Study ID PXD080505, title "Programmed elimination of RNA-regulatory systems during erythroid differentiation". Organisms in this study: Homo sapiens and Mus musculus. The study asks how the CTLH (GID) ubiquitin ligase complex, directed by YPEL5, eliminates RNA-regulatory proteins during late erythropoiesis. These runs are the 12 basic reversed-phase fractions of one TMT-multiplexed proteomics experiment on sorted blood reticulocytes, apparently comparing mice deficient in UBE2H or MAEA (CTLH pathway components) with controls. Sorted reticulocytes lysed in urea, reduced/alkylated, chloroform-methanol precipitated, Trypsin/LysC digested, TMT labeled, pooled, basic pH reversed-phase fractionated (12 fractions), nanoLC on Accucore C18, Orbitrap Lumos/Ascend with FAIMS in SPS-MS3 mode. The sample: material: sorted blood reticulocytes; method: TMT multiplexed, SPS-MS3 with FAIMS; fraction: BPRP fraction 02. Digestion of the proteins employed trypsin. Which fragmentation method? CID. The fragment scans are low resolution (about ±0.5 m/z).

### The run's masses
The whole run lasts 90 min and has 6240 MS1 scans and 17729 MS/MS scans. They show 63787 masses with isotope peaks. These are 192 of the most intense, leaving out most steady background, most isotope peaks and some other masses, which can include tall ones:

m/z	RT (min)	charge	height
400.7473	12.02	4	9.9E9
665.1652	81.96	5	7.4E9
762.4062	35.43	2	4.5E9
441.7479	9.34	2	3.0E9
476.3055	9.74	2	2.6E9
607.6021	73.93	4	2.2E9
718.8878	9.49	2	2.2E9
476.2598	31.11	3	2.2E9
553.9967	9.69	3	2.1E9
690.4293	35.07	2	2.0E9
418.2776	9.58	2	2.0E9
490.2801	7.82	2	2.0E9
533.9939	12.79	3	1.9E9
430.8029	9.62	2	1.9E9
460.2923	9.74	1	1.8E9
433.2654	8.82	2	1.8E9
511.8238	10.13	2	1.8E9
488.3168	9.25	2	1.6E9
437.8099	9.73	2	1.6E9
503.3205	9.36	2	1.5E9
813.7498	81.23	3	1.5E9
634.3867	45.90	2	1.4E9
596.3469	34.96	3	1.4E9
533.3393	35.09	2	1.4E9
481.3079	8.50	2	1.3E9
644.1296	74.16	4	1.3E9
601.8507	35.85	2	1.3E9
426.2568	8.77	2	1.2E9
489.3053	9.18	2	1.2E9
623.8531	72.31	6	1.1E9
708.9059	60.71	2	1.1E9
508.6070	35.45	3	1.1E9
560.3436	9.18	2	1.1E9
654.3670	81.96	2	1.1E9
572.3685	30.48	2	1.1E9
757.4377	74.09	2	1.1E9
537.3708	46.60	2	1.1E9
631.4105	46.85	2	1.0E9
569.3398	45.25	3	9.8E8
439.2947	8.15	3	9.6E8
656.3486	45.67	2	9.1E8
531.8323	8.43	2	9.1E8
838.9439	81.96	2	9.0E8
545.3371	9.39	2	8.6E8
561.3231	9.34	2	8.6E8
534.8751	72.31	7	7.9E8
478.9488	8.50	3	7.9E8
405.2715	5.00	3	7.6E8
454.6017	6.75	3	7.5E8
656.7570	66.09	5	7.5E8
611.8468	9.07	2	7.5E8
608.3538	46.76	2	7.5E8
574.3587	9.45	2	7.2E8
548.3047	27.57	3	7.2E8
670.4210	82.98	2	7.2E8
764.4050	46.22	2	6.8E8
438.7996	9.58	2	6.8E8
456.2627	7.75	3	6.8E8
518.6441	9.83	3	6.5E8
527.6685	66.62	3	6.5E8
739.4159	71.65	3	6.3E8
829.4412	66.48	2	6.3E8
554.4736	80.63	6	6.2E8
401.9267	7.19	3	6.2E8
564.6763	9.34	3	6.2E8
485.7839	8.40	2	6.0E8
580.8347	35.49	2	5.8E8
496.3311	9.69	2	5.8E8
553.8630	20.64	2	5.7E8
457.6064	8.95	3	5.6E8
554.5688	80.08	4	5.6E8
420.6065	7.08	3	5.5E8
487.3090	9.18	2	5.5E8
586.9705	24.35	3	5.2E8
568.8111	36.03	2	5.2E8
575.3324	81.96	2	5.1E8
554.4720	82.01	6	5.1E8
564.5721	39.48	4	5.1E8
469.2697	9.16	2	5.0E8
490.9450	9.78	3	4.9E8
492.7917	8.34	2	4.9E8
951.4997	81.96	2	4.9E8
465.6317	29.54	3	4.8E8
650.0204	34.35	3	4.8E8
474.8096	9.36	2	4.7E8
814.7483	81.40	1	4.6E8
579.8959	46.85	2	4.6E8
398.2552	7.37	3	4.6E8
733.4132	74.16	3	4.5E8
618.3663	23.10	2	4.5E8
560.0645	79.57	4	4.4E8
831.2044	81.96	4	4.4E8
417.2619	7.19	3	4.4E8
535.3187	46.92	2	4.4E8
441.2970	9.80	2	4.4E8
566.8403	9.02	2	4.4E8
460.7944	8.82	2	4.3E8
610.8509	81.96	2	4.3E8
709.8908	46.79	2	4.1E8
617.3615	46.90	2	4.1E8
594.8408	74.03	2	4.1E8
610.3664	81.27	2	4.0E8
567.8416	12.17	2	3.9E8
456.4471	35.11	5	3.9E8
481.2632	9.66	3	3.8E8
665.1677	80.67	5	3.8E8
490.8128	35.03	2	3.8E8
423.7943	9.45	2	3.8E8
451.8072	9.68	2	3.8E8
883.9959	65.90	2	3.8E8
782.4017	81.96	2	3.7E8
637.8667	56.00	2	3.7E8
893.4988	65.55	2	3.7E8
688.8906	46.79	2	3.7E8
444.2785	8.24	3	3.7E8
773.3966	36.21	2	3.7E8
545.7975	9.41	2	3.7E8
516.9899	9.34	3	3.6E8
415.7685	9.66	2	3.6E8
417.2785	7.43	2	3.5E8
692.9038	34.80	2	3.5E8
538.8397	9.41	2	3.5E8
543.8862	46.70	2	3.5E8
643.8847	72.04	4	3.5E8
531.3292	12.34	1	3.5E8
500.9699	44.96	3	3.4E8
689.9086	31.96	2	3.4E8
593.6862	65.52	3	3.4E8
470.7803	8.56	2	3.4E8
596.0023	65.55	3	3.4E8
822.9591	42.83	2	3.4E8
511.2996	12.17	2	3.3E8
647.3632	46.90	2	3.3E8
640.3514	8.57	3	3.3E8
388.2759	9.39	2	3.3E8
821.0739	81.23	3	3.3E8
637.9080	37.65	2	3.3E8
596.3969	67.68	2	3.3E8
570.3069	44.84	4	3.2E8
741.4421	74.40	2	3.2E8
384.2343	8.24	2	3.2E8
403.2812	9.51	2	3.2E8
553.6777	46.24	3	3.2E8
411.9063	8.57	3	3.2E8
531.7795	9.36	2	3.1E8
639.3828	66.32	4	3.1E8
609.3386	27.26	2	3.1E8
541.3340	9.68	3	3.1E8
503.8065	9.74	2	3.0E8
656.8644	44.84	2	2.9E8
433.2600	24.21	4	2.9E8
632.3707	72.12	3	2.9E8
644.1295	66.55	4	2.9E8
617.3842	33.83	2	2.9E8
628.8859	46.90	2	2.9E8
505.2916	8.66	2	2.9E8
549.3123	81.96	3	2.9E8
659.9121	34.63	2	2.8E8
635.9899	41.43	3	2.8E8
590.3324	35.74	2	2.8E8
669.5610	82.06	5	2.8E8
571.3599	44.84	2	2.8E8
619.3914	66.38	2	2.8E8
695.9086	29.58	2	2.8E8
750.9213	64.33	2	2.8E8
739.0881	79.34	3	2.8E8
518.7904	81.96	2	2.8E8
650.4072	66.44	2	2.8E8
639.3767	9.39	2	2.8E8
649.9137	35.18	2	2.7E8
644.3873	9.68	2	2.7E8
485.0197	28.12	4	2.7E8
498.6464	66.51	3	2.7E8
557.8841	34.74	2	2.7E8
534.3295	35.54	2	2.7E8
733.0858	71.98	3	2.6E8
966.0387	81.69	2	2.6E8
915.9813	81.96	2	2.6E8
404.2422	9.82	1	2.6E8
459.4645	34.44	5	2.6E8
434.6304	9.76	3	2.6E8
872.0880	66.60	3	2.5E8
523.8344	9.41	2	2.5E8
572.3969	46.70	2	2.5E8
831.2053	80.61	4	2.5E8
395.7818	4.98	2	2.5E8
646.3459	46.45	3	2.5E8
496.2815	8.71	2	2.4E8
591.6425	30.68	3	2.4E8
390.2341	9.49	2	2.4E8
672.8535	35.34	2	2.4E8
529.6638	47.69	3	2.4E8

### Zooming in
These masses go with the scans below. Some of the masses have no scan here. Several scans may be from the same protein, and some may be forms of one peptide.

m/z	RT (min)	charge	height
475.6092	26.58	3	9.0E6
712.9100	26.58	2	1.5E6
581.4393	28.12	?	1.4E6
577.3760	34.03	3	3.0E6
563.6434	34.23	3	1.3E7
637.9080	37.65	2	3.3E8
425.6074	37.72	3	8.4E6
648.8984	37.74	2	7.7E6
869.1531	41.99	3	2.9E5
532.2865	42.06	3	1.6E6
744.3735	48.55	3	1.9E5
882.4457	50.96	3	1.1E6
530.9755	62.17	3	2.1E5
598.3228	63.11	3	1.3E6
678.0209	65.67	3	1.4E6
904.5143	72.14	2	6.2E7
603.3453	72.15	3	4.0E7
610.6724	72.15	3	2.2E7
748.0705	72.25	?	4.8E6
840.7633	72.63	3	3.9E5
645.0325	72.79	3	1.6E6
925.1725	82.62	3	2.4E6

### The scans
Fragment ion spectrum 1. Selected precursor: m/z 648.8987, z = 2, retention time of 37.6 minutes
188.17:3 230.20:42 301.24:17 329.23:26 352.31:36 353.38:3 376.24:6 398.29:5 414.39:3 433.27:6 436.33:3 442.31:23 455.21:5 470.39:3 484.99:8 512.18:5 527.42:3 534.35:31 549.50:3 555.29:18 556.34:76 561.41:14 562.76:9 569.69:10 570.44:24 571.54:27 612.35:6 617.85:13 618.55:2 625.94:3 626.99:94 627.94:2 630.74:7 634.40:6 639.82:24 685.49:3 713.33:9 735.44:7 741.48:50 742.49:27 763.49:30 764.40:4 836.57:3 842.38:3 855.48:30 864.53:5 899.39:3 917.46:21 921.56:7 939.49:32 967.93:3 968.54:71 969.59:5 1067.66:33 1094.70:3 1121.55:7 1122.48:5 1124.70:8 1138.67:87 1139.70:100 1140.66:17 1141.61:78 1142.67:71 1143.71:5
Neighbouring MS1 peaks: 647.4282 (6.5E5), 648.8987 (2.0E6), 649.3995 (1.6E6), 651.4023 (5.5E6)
Ion assignments: 968.54 (y7), 534.35 (y3), 855.48 (y6), 763.49 (b5), 329.23 (b1), 639.82 (prec-H2O 2+), 442.31 (b2), 555.29 (b3), 301.24 (a1), 484.99 (y7 2+), 921.56 (b7), 735.44 (a5), 433.27 (y2), 376.24 (y1), 612.35 (b4), 864.53 (b6), 969.59 (y7 isotope), 764.40 (b5 isotope), 685.49 (y4), 414.39 (a2), 836.57 (a6), 527.42 (a3)
Candidate: [TMT6plex]-VLLGETGK[TMT6plex] with a sodium ion in place of a proton (+21.982 Da); the site is not settled
Match confidence: probable
Other contenders: none found
From: Small ribosomal subunit protein uS17 (Rps11, P62281)

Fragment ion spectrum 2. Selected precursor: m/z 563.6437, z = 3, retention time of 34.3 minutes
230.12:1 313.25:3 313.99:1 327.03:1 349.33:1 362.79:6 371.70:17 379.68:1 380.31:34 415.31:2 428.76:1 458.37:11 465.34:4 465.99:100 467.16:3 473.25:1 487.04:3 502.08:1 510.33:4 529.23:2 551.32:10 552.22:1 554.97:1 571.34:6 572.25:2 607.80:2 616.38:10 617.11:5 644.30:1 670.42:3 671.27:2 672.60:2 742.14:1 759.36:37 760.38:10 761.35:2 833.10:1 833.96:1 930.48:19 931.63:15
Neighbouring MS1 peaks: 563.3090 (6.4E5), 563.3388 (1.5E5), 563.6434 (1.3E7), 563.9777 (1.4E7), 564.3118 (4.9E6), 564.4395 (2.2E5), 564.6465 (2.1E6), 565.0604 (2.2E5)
Ion assignments: 465.99 (y8 2+), 759.36 (b5), 380.31 (b5 2+), 930.48 (y8), 458.37 (y4), 760.38 (b5 isotope), 616.38 (b9 2+), 571.34 (y5), 510.33 (b7 2+), 670.42 (y6), 487.04 (y11 3+), 572.25 (y5 isotope)
Candidate: DDNGK[TMT6plex]PYVLPSVR
Match confidence: secure
Other contenders: none found
From: Aspartate aminotransferase, mitochondrial (Got2, P05202)

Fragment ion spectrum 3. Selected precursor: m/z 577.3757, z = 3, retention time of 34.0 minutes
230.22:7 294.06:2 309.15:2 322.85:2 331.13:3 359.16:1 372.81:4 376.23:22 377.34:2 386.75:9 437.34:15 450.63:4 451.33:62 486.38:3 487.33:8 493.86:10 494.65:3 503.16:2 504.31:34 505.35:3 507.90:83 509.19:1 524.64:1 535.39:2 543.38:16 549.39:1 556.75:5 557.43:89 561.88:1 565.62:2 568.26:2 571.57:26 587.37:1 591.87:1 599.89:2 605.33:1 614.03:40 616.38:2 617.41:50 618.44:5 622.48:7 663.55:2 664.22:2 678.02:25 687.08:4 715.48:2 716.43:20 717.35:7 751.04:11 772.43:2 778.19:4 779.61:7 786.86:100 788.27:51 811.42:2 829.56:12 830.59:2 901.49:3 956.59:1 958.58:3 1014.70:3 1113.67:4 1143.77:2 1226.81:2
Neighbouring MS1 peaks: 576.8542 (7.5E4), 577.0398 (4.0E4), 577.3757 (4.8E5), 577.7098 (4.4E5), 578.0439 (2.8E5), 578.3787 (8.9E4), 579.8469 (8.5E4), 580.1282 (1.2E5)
Ion assignments: 557.43 (b6 2+), 507.90 (b5 2+), 451.33 (b4 2+), 617.41 (y3), 614.03 (b7 2+), 504.31 (y2), 571.57 (prec-H2O 3+), 678.02 (b8 2+), 376.23 (y1), 716.43 (y4), 829.56 (y5), 386.75 (b3 2+), 487.33 (y2-NH3), 717.35 (y4 isotope), 618.44 (y3 isotope), 1113.67 (b6), 486.38 (y2-H2O), 505.35 (y2 isotope), 901.49 (b4), 958.58 (y6), 1014.70 (b5), 322.85 (b2 2+), 772.43 (b3), 616.38 (a2), 309.15 (y3 2+), 830.59 (y5 isotope), 377.34 (y1 isotope), 1226.81 (b7), 1143.77 (y8), 587.37 (b1)
Candidate: [TMT6plex]-K[TMT6plex]GQELVLQK[TMT6plex]
Match confidence: secure
Other contenders: none found
From: Centrosome-associated protein CEP250 (Cep250, Q60952)

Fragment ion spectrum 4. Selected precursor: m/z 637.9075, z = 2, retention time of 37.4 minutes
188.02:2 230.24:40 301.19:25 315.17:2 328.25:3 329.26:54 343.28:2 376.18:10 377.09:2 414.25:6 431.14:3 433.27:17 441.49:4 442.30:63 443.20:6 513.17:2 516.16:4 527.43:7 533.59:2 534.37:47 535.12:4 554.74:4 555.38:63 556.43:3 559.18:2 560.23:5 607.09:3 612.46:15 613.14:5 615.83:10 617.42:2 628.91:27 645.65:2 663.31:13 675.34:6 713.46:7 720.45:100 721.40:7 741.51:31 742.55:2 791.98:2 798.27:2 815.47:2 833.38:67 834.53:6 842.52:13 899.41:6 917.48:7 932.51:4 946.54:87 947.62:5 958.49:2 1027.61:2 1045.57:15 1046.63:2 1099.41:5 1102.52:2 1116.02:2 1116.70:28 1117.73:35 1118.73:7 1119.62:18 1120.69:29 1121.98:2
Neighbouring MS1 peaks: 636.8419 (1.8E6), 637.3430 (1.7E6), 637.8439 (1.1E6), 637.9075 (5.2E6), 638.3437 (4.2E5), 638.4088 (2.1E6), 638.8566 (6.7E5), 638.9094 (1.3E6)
Against scan 1, the neutral mass is about 21.98 Da lighter. The peaks in common include scan 1's b1, b2, b3, b4, y1, y2 and y3. Shifted by that mass: scan 1's b5 to 741.51, b6 to 842.52, b7 to 899.41, y4 to 663.31, y6 to 833.38.
Ion assignments: 720.45 (y5), 946.54 (y7), 833.38 (y6), 442.30 (b2), 555.38 (b3), 329.26 (b1), 534.37 (y3), 741.51 (b5), 628.91 (prec-H2O 2+), 301.19 (a1), 433.27 (y2), 612.46 (b4), 663.31 (y4), 842.52 (b6), 376.18 (y1), 721.40 (y5 isotope), 713.46 (a5), 527.43 (a3), 414.25 (a2), 834.53 (y6 isotope), 443.20 (b2 isotope), 899.41 (b7), 947.62 (y7 isotope), 556.43 (b3 isotope), 742.55 (b5 isotope), 377.09 (y1 isotope), 815.47 (y6-H2O)
Candidate: [TMT6plex]-VLLGETGK[TMT6plex]
Match confidence: secure
Other contenders: none found
From: Small ribosomal subunit protein uS17 (Rps11, P62281)

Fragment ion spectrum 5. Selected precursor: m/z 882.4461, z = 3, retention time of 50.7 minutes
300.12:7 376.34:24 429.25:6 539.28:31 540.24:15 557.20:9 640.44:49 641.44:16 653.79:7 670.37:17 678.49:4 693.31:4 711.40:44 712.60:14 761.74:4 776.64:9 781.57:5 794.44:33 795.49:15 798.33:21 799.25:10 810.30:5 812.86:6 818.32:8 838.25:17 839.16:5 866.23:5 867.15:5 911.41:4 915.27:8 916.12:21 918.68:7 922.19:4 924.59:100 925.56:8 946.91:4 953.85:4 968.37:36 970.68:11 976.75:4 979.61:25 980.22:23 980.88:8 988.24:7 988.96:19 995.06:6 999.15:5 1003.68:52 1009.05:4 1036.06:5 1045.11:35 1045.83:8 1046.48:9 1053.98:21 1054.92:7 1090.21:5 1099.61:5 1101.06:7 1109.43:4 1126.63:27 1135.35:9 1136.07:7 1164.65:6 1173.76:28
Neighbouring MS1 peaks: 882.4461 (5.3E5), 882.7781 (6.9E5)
Ion assignments: 924.59 (y14 2+), 1003.68 (b17 2+), 640.44 (y3), 711.40 (y4), 968.37 (b16 2+), 1045.11 (y16 2+), 539.28 (y2), 1173.76 (y18 2+), 1126.63 (b19-H2O 2+), 979.61 (y15-H2O 2+), 376.34 (y1), 798.33 (b6), 1053.98 (b18 2+), 988.96 (y15 2+), 838.25 (b14 2+), 670.37 (b5), 641.44 (y3 isotope), 540.24 (y2 isotope), 712.60 (y4 isotope), 970.68 (y6), 799.25 (b6 isotope), 557.20 (b4), 1135.35 (b19 2+), 300.12 (b2), 918.68 (b15 2+), 429.25 (b3), 1099.61 (y7)
Candidate: IWEQIQPDLHTNAEC[Carbamidomethyl]VATYK[TMT6plex]
Match confidence: secure
Other contenders: none found
From: Aminoacyl tRNA synthase complex-interacting multifunctional protein 1 (Aimp1, P31230)

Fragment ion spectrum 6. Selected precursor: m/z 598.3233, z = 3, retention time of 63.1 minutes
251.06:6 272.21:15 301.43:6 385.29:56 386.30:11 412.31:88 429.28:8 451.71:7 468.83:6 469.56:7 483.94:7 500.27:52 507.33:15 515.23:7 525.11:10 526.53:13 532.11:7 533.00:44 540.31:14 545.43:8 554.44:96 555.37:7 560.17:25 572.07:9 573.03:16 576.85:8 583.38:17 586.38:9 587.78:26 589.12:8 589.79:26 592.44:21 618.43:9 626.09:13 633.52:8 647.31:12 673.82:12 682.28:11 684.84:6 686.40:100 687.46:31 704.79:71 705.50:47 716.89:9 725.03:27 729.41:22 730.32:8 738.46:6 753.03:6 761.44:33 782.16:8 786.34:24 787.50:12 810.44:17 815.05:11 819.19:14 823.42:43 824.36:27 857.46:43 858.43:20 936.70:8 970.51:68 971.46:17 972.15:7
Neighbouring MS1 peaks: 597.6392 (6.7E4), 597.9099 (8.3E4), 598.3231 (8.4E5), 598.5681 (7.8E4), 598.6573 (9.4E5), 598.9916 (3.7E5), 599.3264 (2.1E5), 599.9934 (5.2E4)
Ion assignments: 686.40 (y5), 554.44 (b9 2+), 412.31 (y6 2+ or b2-H2O), 704.79 (b11 2+), 970.51 (b8), 385.29 (y3), 500.27 (y4), 533.00 (y9 2+), 823.42 (y6), 857.46 (b7), 761.44 (b12 2+), 687.46 (y5 isotope), 824.36 (y6 isotope), 786.34 (b6), 729.41 (b5), 592.44 (prec-H2O 3+), 858.43 (b7 isotope), 971.46 (b8 isotope), 272.21 (y2), 626.09 (y11 2+), 647.31 (b10 2+), 787.50 (b6 isotope), 386.30 (y3 isotope), 682.28 (y12 2+), 429.28 (b7 2+), 545.43 (b9-H2O 2+), 730.32 (b5 isotope), 468.83 (y7 2+)
Candidate: [TMT6plex]-AELGEGALHWDLPR
Match confidence: secure
Other contenders: none found
From: AP-4 complex subunit mu-1 (Ap4m1, Q9JKC7)

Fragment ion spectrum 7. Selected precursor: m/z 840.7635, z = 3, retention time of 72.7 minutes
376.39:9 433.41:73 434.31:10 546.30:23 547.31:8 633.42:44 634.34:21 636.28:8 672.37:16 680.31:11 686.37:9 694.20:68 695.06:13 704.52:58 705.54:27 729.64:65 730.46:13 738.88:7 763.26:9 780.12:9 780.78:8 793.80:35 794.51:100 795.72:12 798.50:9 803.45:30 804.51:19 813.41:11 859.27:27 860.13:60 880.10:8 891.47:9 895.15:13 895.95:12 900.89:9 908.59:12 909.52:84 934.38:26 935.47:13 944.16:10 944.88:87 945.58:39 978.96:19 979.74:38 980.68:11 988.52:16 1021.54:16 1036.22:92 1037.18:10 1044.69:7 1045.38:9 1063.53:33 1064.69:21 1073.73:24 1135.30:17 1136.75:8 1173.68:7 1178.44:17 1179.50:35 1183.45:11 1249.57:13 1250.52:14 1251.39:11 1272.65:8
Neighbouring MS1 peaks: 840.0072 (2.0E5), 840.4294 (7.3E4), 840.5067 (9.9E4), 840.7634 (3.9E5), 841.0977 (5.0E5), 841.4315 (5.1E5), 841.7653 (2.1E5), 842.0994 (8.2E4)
Ion assignments: 944.88 (b14 2+), 433.41 (y2), 694.20 (b9 2+), 729.64 (y12 2+ or b10 2+), 704.52 (y5), 633.42 (y4), 793.80 (b11 2+), 1063.53 (y8 or b6), 803.45 (y6), 859.27 (b12 2+), 705.54 (y5 isotope), 934.38 (y7), 546.30 (y3), 634.34 (y4 isotope), 804.51 (y6 isotope), 978.96 (b15-H2O 2+), 1178.44 (b7), 672.37 (y11 2+), 935.47 (y7 isotope), 1249.57 (b8), 434.31 (y2 isotope), 763.26 (b4), 376.39 (y1), 686.37 (y5-H2O), 547.31 (y3 isotope), 636.28 (y10 2+), 1044.69 (b16 2+)
Candidate: [TMT6plex]-YSPWWNDAHAEMVASLGK[TMT6plex]
Match confidence: secure
Other contenders: none found
From: Protein SHQ1 homolog (Shq1, Q7TMX5)

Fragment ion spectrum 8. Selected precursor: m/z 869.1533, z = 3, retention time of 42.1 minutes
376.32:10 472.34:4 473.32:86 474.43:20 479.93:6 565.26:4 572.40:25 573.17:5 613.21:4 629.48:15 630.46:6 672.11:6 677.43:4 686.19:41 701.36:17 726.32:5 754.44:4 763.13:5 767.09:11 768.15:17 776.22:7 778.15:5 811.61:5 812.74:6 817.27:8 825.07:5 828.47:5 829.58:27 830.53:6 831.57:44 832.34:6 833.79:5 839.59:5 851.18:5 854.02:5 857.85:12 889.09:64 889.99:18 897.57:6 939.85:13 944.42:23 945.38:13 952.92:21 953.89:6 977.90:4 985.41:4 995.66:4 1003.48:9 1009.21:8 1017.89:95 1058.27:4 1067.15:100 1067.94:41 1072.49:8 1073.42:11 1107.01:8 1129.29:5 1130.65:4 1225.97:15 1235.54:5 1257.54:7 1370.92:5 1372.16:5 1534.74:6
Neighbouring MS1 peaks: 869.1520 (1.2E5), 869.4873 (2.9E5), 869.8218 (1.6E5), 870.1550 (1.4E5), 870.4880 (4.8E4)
Ion assignments: 1067.15 (b14 2+), 1017.89 (b13 2+), 473.32 (y2), 831.57 (b10 2+), 686.19 (b8 2+), 829.58 (y5), 572.40 (y3), 944.42 (y6), 952.92 (y14 2+ or b12 2+), 474.43 (y2 isotope), 701.36 (y4 or b2), 629.48 (b7 2+), 945.38 (y6 isotope), 376.32 (y1), 1257.54 (b7), 1235.54 (y8), 811.61 (y5-H2O), 1370.92 (b8)
Candidate: [TMT6plex]-K[TMT6plex]NEELGQLYQDQEVPK[TMT6plex]
Match confidence: secure
Other contenders: none found
From: Pyridoxine-5'-phosphate oxidase (Pnpo, Q91XF0)

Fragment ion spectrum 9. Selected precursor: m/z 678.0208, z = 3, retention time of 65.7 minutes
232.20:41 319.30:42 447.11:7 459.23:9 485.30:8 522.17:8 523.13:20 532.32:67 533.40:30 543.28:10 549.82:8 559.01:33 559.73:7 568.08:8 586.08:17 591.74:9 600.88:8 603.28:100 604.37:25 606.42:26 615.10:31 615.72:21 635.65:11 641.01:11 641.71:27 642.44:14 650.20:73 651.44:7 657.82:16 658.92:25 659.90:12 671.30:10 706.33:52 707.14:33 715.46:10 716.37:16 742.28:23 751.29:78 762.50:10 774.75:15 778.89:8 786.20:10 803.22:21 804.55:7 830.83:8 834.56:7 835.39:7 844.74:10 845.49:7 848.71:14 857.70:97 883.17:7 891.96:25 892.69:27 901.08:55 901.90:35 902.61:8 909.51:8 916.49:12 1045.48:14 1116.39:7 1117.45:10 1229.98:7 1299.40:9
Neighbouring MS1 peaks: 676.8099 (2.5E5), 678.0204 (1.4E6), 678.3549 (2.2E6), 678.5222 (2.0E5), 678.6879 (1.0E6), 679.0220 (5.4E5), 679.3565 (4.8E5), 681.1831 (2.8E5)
Ion assignments: 603.28 (y6), 857.70 (b16 2+), 751.29 (b14 2+), 650.20 (b12-H2O 2+), 532.32 (y5), 901.08 (b17 2+), 706.33 (b13-H2O 2+), 319.30 (y3), 232.20 (y2), 559.01 (b10 2+), 615.10 (b11 2+), 533.40 (y5 isotope), 606.42 (b11-H2O 2+), 604.37 (y6 isotope), 891.96 (b17-H2O 2+), 658.92 (b12 2+), 803.22 (y8), 523.13 (b9 2+), 716.37 (y7), 1045.48 (b9), 848.71 (b16-H2O 2+), 916.49 (y9), 543.28 (b5), 715.46 (b13 2+), 671.30 (b6), 459.23 (y9 2+), 909.51 (y17 2+), 549.82 (b10-H2O 2+), 485.30 (y10-H2O 2+), 1116.39 (b10), 559.73 (y11 2+)
Candidate: TLLNTQENMALSLANVSGR
Match confidence: secure
Other contenders: none found
From: Mitoferrin-1 (Slc25a37, Q920G8)

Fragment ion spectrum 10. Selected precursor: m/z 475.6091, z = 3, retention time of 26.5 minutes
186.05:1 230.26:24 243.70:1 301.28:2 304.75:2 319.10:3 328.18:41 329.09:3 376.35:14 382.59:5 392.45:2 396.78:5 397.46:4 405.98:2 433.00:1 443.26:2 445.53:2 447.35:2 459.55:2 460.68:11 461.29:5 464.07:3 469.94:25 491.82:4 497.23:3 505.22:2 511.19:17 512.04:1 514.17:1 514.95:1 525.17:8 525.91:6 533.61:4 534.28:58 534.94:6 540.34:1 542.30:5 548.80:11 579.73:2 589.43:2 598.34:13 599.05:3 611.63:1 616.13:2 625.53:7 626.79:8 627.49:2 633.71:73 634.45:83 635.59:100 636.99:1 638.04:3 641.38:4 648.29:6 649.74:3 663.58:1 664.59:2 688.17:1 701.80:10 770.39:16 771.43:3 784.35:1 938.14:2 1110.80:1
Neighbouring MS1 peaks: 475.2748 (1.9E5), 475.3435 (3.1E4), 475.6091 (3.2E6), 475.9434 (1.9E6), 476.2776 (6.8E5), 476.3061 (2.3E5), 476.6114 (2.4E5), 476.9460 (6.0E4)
Ion assignments: 633.71 (y3), 469.94 (prec-H2O 3+), 376.35 (y1), 460.68 (b6 2+), 548.80 (y7 2+), 542.30 (b3), 396.78 (b5 2+), 491.82 (y6 2+), 641.38 (b4), 505.22 (y2), 301.28 (a1)
Candidate: [TMT6plex]-VNVVEQEK[TMT6plex] and a sodium ion in place of a proton (+21.982 Da), position not fixed by the fragments
Match confidence: probable
Other contenders: none found
From: Alpha-enolase (Eno1, P17182)

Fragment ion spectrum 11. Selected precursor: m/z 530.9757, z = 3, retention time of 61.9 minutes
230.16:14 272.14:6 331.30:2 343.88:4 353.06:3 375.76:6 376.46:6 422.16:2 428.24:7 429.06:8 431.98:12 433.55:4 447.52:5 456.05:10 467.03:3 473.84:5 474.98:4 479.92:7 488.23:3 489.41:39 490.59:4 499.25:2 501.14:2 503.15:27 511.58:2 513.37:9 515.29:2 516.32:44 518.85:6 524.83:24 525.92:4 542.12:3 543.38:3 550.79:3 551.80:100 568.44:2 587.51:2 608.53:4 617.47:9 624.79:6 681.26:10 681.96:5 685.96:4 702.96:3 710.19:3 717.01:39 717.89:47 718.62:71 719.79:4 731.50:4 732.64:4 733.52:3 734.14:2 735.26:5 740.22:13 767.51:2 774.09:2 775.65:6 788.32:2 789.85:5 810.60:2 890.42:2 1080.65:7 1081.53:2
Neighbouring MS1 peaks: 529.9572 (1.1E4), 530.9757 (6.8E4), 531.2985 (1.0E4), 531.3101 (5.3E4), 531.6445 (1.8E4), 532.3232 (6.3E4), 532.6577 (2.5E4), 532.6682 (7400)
Ion assignments: 551.80 (b8 2+), 489.41 (y2), 524.83 (y7 2+), 624.79 (y9 2+), 376.46 (y1), 490.59 (y2 isotope), 543.38 (b3), 890.42 (y5), 515.29 (a3)
Candidate: [TMT6plex]-LSITGTYDLK[TMT6plex] plus a sodium ion in place of a proton (+21.982 Da), site not determined
Match confidence: favoured
Other contenders: none found
From: Alpha-1-antitrypsin (SERPINA1, P01009, Homo sapiens), if the peptide is right

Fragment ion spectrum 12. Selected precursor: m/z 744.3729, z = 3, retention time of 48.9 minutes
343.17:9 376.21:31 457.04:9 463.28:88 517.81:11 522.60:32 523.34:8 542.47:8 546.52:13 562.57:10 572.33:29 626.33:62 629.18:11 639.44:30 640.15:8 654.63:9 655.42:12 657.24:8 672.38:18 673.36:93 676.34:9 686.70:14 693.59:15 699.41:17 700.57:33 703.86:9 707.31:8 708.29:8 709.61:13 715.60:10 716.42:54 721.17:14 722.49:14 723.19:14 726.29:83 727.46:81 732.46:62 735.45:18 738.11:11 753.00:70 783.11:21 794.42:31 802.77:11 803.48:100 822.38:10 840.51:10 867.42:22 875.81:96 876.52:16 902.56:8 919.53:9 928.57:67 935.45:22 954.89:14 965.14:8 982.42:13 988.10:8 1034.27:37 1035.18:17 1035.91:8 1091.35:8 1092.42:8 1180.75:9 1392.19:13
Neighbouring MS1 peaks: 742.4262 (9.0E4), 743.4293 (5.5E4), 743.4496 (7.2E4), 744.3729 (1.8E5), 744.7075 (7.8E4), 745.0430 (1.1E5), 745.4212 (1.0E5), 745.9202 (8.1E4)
Ion assignments: 803.48 (b12 2+), 875.81 (b13-H2O 2+), 463.28 (y2), 753.00 (b11 2+), 928.57 (b14 2+), 626.33 (y3), 1034.27 (b7), 794.42 (b12-H2O 2+), 376.21 (y1), 639.44 (b9 2+), 935.45 (b6), 735.45 (b4), 1035.18 (b7 isotope), 546.52 (b8 2+), 517.81 (b7 2+), 840.51 (y5), 822.38 (y5-H2O), 919.53 (b14-H2O 2+), 1091.35 (b8), 707.31 (a4)
Candidate: [TMT6plex]-SEC[Carbamidomethyl]EAEVGWNLTYSK[TMT6plex]
Match confidence: secure
Other contenders: none found
From: START domain-containing protein 10 (Stard10, Q9JMD3)

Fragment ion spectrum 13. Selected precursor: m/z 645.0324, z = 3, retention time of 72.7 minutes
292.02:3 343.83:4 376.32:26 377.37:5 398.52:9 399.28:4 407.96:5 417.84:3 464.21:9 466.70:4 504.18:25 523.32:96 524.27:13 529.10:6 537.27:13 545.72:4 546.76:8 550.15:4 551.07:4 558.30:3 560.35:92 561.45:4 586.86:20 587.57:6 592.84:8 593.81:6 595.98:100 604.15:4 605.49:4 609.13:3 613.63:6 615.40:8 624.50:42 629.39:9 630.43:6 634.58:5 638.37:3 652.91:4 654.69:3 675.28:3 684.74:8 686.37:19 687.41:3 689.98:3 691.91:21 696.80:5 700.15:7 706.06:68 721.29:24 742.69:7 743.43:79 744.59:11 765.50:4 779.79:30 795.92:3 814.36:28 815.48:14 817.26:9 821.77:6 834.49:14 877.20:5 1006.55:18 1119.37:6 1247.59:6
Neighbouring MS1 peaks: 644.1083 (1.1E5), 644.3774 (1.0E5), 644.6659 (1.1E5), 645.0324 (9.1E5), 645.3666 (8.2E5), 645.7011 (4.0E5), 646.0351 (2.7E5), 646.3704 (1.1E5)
Ion assignments: 595.98 (b9 2+), 523.32 (y2), 560.35 (b8 2+), 743.43 (y4), 706.06 (b11 2+), 624.50 (b10 2+), 779.79 (b12 2+), 814.36 (y5), 376.32 (y1), 504.18 (b7 2+), 721.29 (b4), 586.86 (b9-H2O 2+), 686.37 (y3), 1006.55 (b7), 834.49 (b5), 815.48 (y5 isotope), 524.27 (y2 isotope), 744.59 (y4 isotope), 464.21 (y6 2+), 615.40 (b10-H2O 2+), 1247.59 (b10), 377.37 (y1 isotope), 343.83 (y3 2+), 687.41 (y3 isotope)
Candidate: [TMT6plex]-TVYQLN[Deamidated]GLAGYFK[TMT6plex]
Match confidence: secure
Other contenders: none found
From: Mitoferrin-1 (Slc25a37, Q920G8)

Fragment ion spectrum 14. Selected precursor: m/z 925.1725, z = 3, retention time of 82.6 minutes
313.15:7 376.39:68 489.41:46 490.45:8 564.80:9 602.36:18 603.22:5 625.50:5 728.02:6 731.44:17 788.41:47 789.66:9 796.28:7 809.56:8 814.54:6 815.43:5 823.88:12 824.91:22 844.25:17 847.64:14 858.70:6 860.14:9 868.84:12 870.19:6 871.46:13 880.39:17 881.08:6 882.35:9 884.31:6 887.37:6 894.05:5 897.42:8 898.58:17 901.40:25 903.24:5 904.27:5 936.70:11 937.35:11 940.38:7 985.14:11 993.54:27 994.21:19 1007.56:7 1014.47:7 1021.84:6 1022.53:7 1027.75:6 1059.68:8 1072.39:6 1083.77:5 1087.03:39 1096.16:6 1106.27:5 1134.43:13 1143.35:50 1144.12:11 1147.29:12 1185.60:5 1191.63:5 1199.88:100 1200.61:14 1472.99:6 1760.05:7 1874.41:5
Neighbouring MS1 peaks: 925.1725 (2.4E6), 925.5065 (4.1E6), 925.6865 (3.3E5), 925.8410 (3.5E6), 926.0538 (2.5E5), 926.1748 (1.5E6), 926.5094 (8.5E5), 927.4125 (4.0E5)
Ion assignments: 1199.88 (b24 2+), 376.39 (y1), 1143.35 (b23 2+), 788.41 (y5), 489.41 (y2), 1087.03 (b22 2+), 993.54 (b20 2+), 901.40 (y6 or y15 2+), 602.36 (y3), 880.39 (b18 2+), 844.25 (y14 2+), 731.44 (y4), 1134.43 (b23-H2O 2+ or b23-NH3 2+), 871.46 (b18-H2O 2+), 823.88 (b17 2+), 937.35 (b19 2+), 490.45 (y2 isotope), 897.42 (b9-H2O), 796.28 (b8-H2O), 1014.47 (y7), 1021.84 (b21 2+), 887.37 (a9), 603.22 (y3 isotope)
Candidate: VATAQDDITGDGTTSNVLIIGELLK[TMT6plex]
Match confidence: probable
Other contenders: none found
From: T-complex protein 1 subunit zeta (Cct6a, P80317)

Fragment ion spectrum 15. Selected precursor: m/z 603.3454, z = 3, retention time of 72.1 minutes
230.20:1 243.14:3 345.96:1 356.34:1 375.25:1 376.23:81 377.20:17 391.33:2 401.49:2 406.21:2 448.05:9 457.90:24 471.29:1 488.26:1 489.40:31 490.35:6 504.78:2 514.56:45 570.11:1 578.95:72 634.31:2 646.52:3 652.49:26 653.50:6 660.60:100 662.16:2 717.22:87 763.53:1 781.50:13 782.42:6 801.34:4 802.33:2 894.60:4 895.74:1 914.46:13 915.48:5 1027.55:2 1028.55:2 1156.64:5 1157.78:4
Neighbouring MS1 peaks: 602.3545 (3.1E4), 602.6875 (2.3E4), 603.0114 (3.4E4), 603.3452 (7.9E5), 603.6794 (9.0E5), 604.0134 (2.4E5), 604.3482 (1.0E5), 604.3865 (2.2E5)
Ion assignments: 660.60 (b10 2+), 717.22 (b11 2+), 376.23 (y1), 578.95 (b9 2+), 514.56 (b8 2+), 489.40 (y2), 652.49 (y3), 457.90 (b7 2+), 377.20 (y1 isotope), 781.50 (y4), 914.46 (b7), 448.05 (y5 2+), 490.35 (y2 isotope), 653.50 (y3 isotope), 782.42 (y4 isotope), 915.48 (b7 isotope), 1156.64 (b9), 894.60 (y5), 801.34 (b6), 1157.78 (b9 isotope), 1027.55 (b8), 391.33 (y4 2+), 1028.55 (b8 isotope), 802.33 (b6 isotope), 895.74 (y5 isotope)
Candidate: [TMT6plex]-GAEADQIIEYLK[TMT6plex]
Match confidence: secure
Other contenders: none found
From: Aminoacyl tRNA synthase complex-interacting multifunctional protein 1 (Aimp1, P31230)

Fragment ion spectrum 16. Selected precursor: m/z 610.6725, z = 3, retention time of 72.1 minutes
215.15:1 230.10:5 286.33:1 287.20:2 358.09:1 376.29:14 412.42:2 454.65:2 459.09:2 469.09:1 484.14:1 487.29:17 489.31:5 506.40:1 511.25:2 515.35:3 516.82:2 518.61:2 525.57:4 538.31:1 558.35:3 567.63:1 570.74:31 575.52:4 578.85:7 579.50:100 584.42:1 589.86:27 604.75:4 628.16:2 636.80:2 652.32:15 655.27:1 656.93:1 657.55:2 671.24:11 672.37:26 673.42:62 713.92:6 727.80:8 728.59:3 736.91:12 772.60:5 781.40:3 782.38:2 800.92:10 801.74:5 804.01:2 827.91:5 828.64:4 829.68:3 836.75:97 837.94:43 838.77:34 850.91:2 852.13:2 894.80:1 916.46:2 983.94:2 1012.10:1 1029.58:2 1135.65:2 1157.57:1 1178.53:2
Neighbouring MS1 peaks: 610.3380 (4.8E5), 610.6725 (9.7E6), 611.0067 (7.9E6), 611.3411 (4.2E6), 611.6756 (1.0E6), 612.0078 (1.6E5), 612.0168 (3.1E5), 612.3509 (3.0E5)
Against scan 15, this peptide measures about 21.98 Da heavier. The peaks in common include scan 15's y1, y2 and y3. Moved by the same mass, divided by the ion's charge: scan 15's b9 2+ to 589.86, b10 2+ to 671.24, b11 2+ to 727.80.
Ion assignments: 579.50 (y7 2+), 673.42 (b5), 589.86 (b9 2+), 672.37 (y9 2+), 487.29 (b3), 652.32 (y3), 376.29 (y1), 736.91 (y10 2+), 671.24 (b10 2+), 727.80 (b11 2+), 489.31 (y2), 772.60 (y11 2+), 604.75 (prec-H2O 3+), 558.35 (b4), 515.35 (y6 2+), 636.80 (y8 2+)
Candidate: [TMT6plex]-GAEADQIIEYLK[TMT6plex] with a sodium ion in place of a proton (+21.982 Da) (unlocalised)
Match confidence: probable
Other contenders: none found
From: Aminoacyl tRNA synthase complex-interacting multifunctional protein 1 (Aimp1, P31230)

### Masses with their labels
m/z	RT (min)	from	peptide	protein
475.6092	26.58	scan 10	[TMT6plex]-VNVVEQEK[TMT6plex] plus a sodium ion in place of a proton (+21.982 Da), site not determined	Eno1
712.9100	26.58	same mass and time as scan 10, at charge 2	[TMT6plex]-VNVVEQEK[TMT6plex] + a sodium ion in place of a proton (+21.982 Da) (site open)	Eno1
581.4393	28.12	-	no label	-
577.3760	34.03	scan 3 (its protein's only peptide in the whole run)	[TMT6plex]-K[TMT6plex]GQELVLQK[TMT6plex]	Cep250 (rests on one peptide)
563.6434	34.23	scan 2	DDNGK[TMT6plex]PYVLPSVR	Got2
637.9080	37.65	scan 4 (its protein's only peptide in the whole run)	[TMT6plex]-VLLGETGK[TMT6plex]	Rps11 (rests on one peptide)
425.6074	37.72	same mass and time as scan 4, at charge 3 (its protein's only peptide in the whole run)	[TMT6plex]-VLLGETGK[TMT6plex]	Rps11 (rests on one peptide)
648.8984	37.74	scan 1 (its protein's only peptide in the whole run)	[TMT6plex]-VLLGETGK[TMT6plex] + a sodium ion in place of a proton (+21.982 Da) (site open)	Rps11 (rests on one peptide)
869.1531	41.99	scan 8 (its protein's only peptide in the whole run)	[TMT6plex]-K[TMT6plex]NEELGQLYQDQEVPK[TMT6plex]	Pnpo (rests on one peptide)
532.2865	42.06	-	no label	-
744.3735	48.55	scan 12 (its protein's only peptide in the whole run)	[TMT6plex]-SEC[Carbamidomethyl]EAEVGWNLTYSK[TMT6plex]	Stard10 (rests on one peptide)
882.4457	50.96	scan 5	IWEQIQPDLHTNAEC[Carbamidomethyl]VATYK[TMT6plex]	Aimp1
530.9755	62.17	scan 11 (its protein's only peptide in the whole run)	[TMT6plex]-LSITGTYDLK[TMT6plex] + a sodium ion in place of a proton (+21.982 Da) (site open) (uncertain)	SERPINA1, if the peptide is right (rests on one peptide)
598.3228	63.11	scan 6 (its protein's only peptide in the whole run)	[TMT6plex]-AELGEGALHWDLPR	Ap4m1 (rests on one peptide)
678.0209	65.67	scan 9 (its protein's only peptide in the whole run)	TLLNTQENMALSLANVSGR	Slc25a37 (rests on one peptide)
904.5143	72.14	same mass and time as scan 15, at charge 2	[TMT6plex]-GAEADQIIEYLK[TMT6plex]	Aimp1
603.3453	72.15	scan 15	[TMT6plex]-GAEADQIIEYLK[TMT6plex]	Aimp1
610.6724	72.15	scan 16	[TMT6plex]-GAEADQIIEYLK[TMT6plex] + a sodium ion in place of a proton (+21.982 Da) (site open)	Aimp1
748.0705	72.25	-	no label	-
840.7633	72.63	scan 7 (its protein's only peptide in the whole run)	[TMT6plex]-YSPWWNDAHAEMVASLGK[TMT6plex]	Shq1 (rests on one peptide)
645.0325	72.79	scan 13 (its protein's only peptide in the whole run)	[TMT6plex]-TVYQLN[Deamidated]GLAGYFK[TMT6plex]	Slc25a37 (rests on one peptide)
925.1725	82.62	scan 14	VATAQDDITGDGTTSNVLIIGELLK[TMT6plex]	Cct6a

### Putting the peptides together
- Scans 5, 15 and 16: 2 peptides of Aminoacyl tRNA synthase complex-interacting multifunctional protein 1 (Aimp1, P31230). These scans cover residues 15-26 and 268-287 of its 310 residues.
- Scans 9 and 13: 2 peptides of Mitoferrin-1 (Slc25a37, Q920G8). These scans cover residues 260-278 and 288-300 of its 338 residues.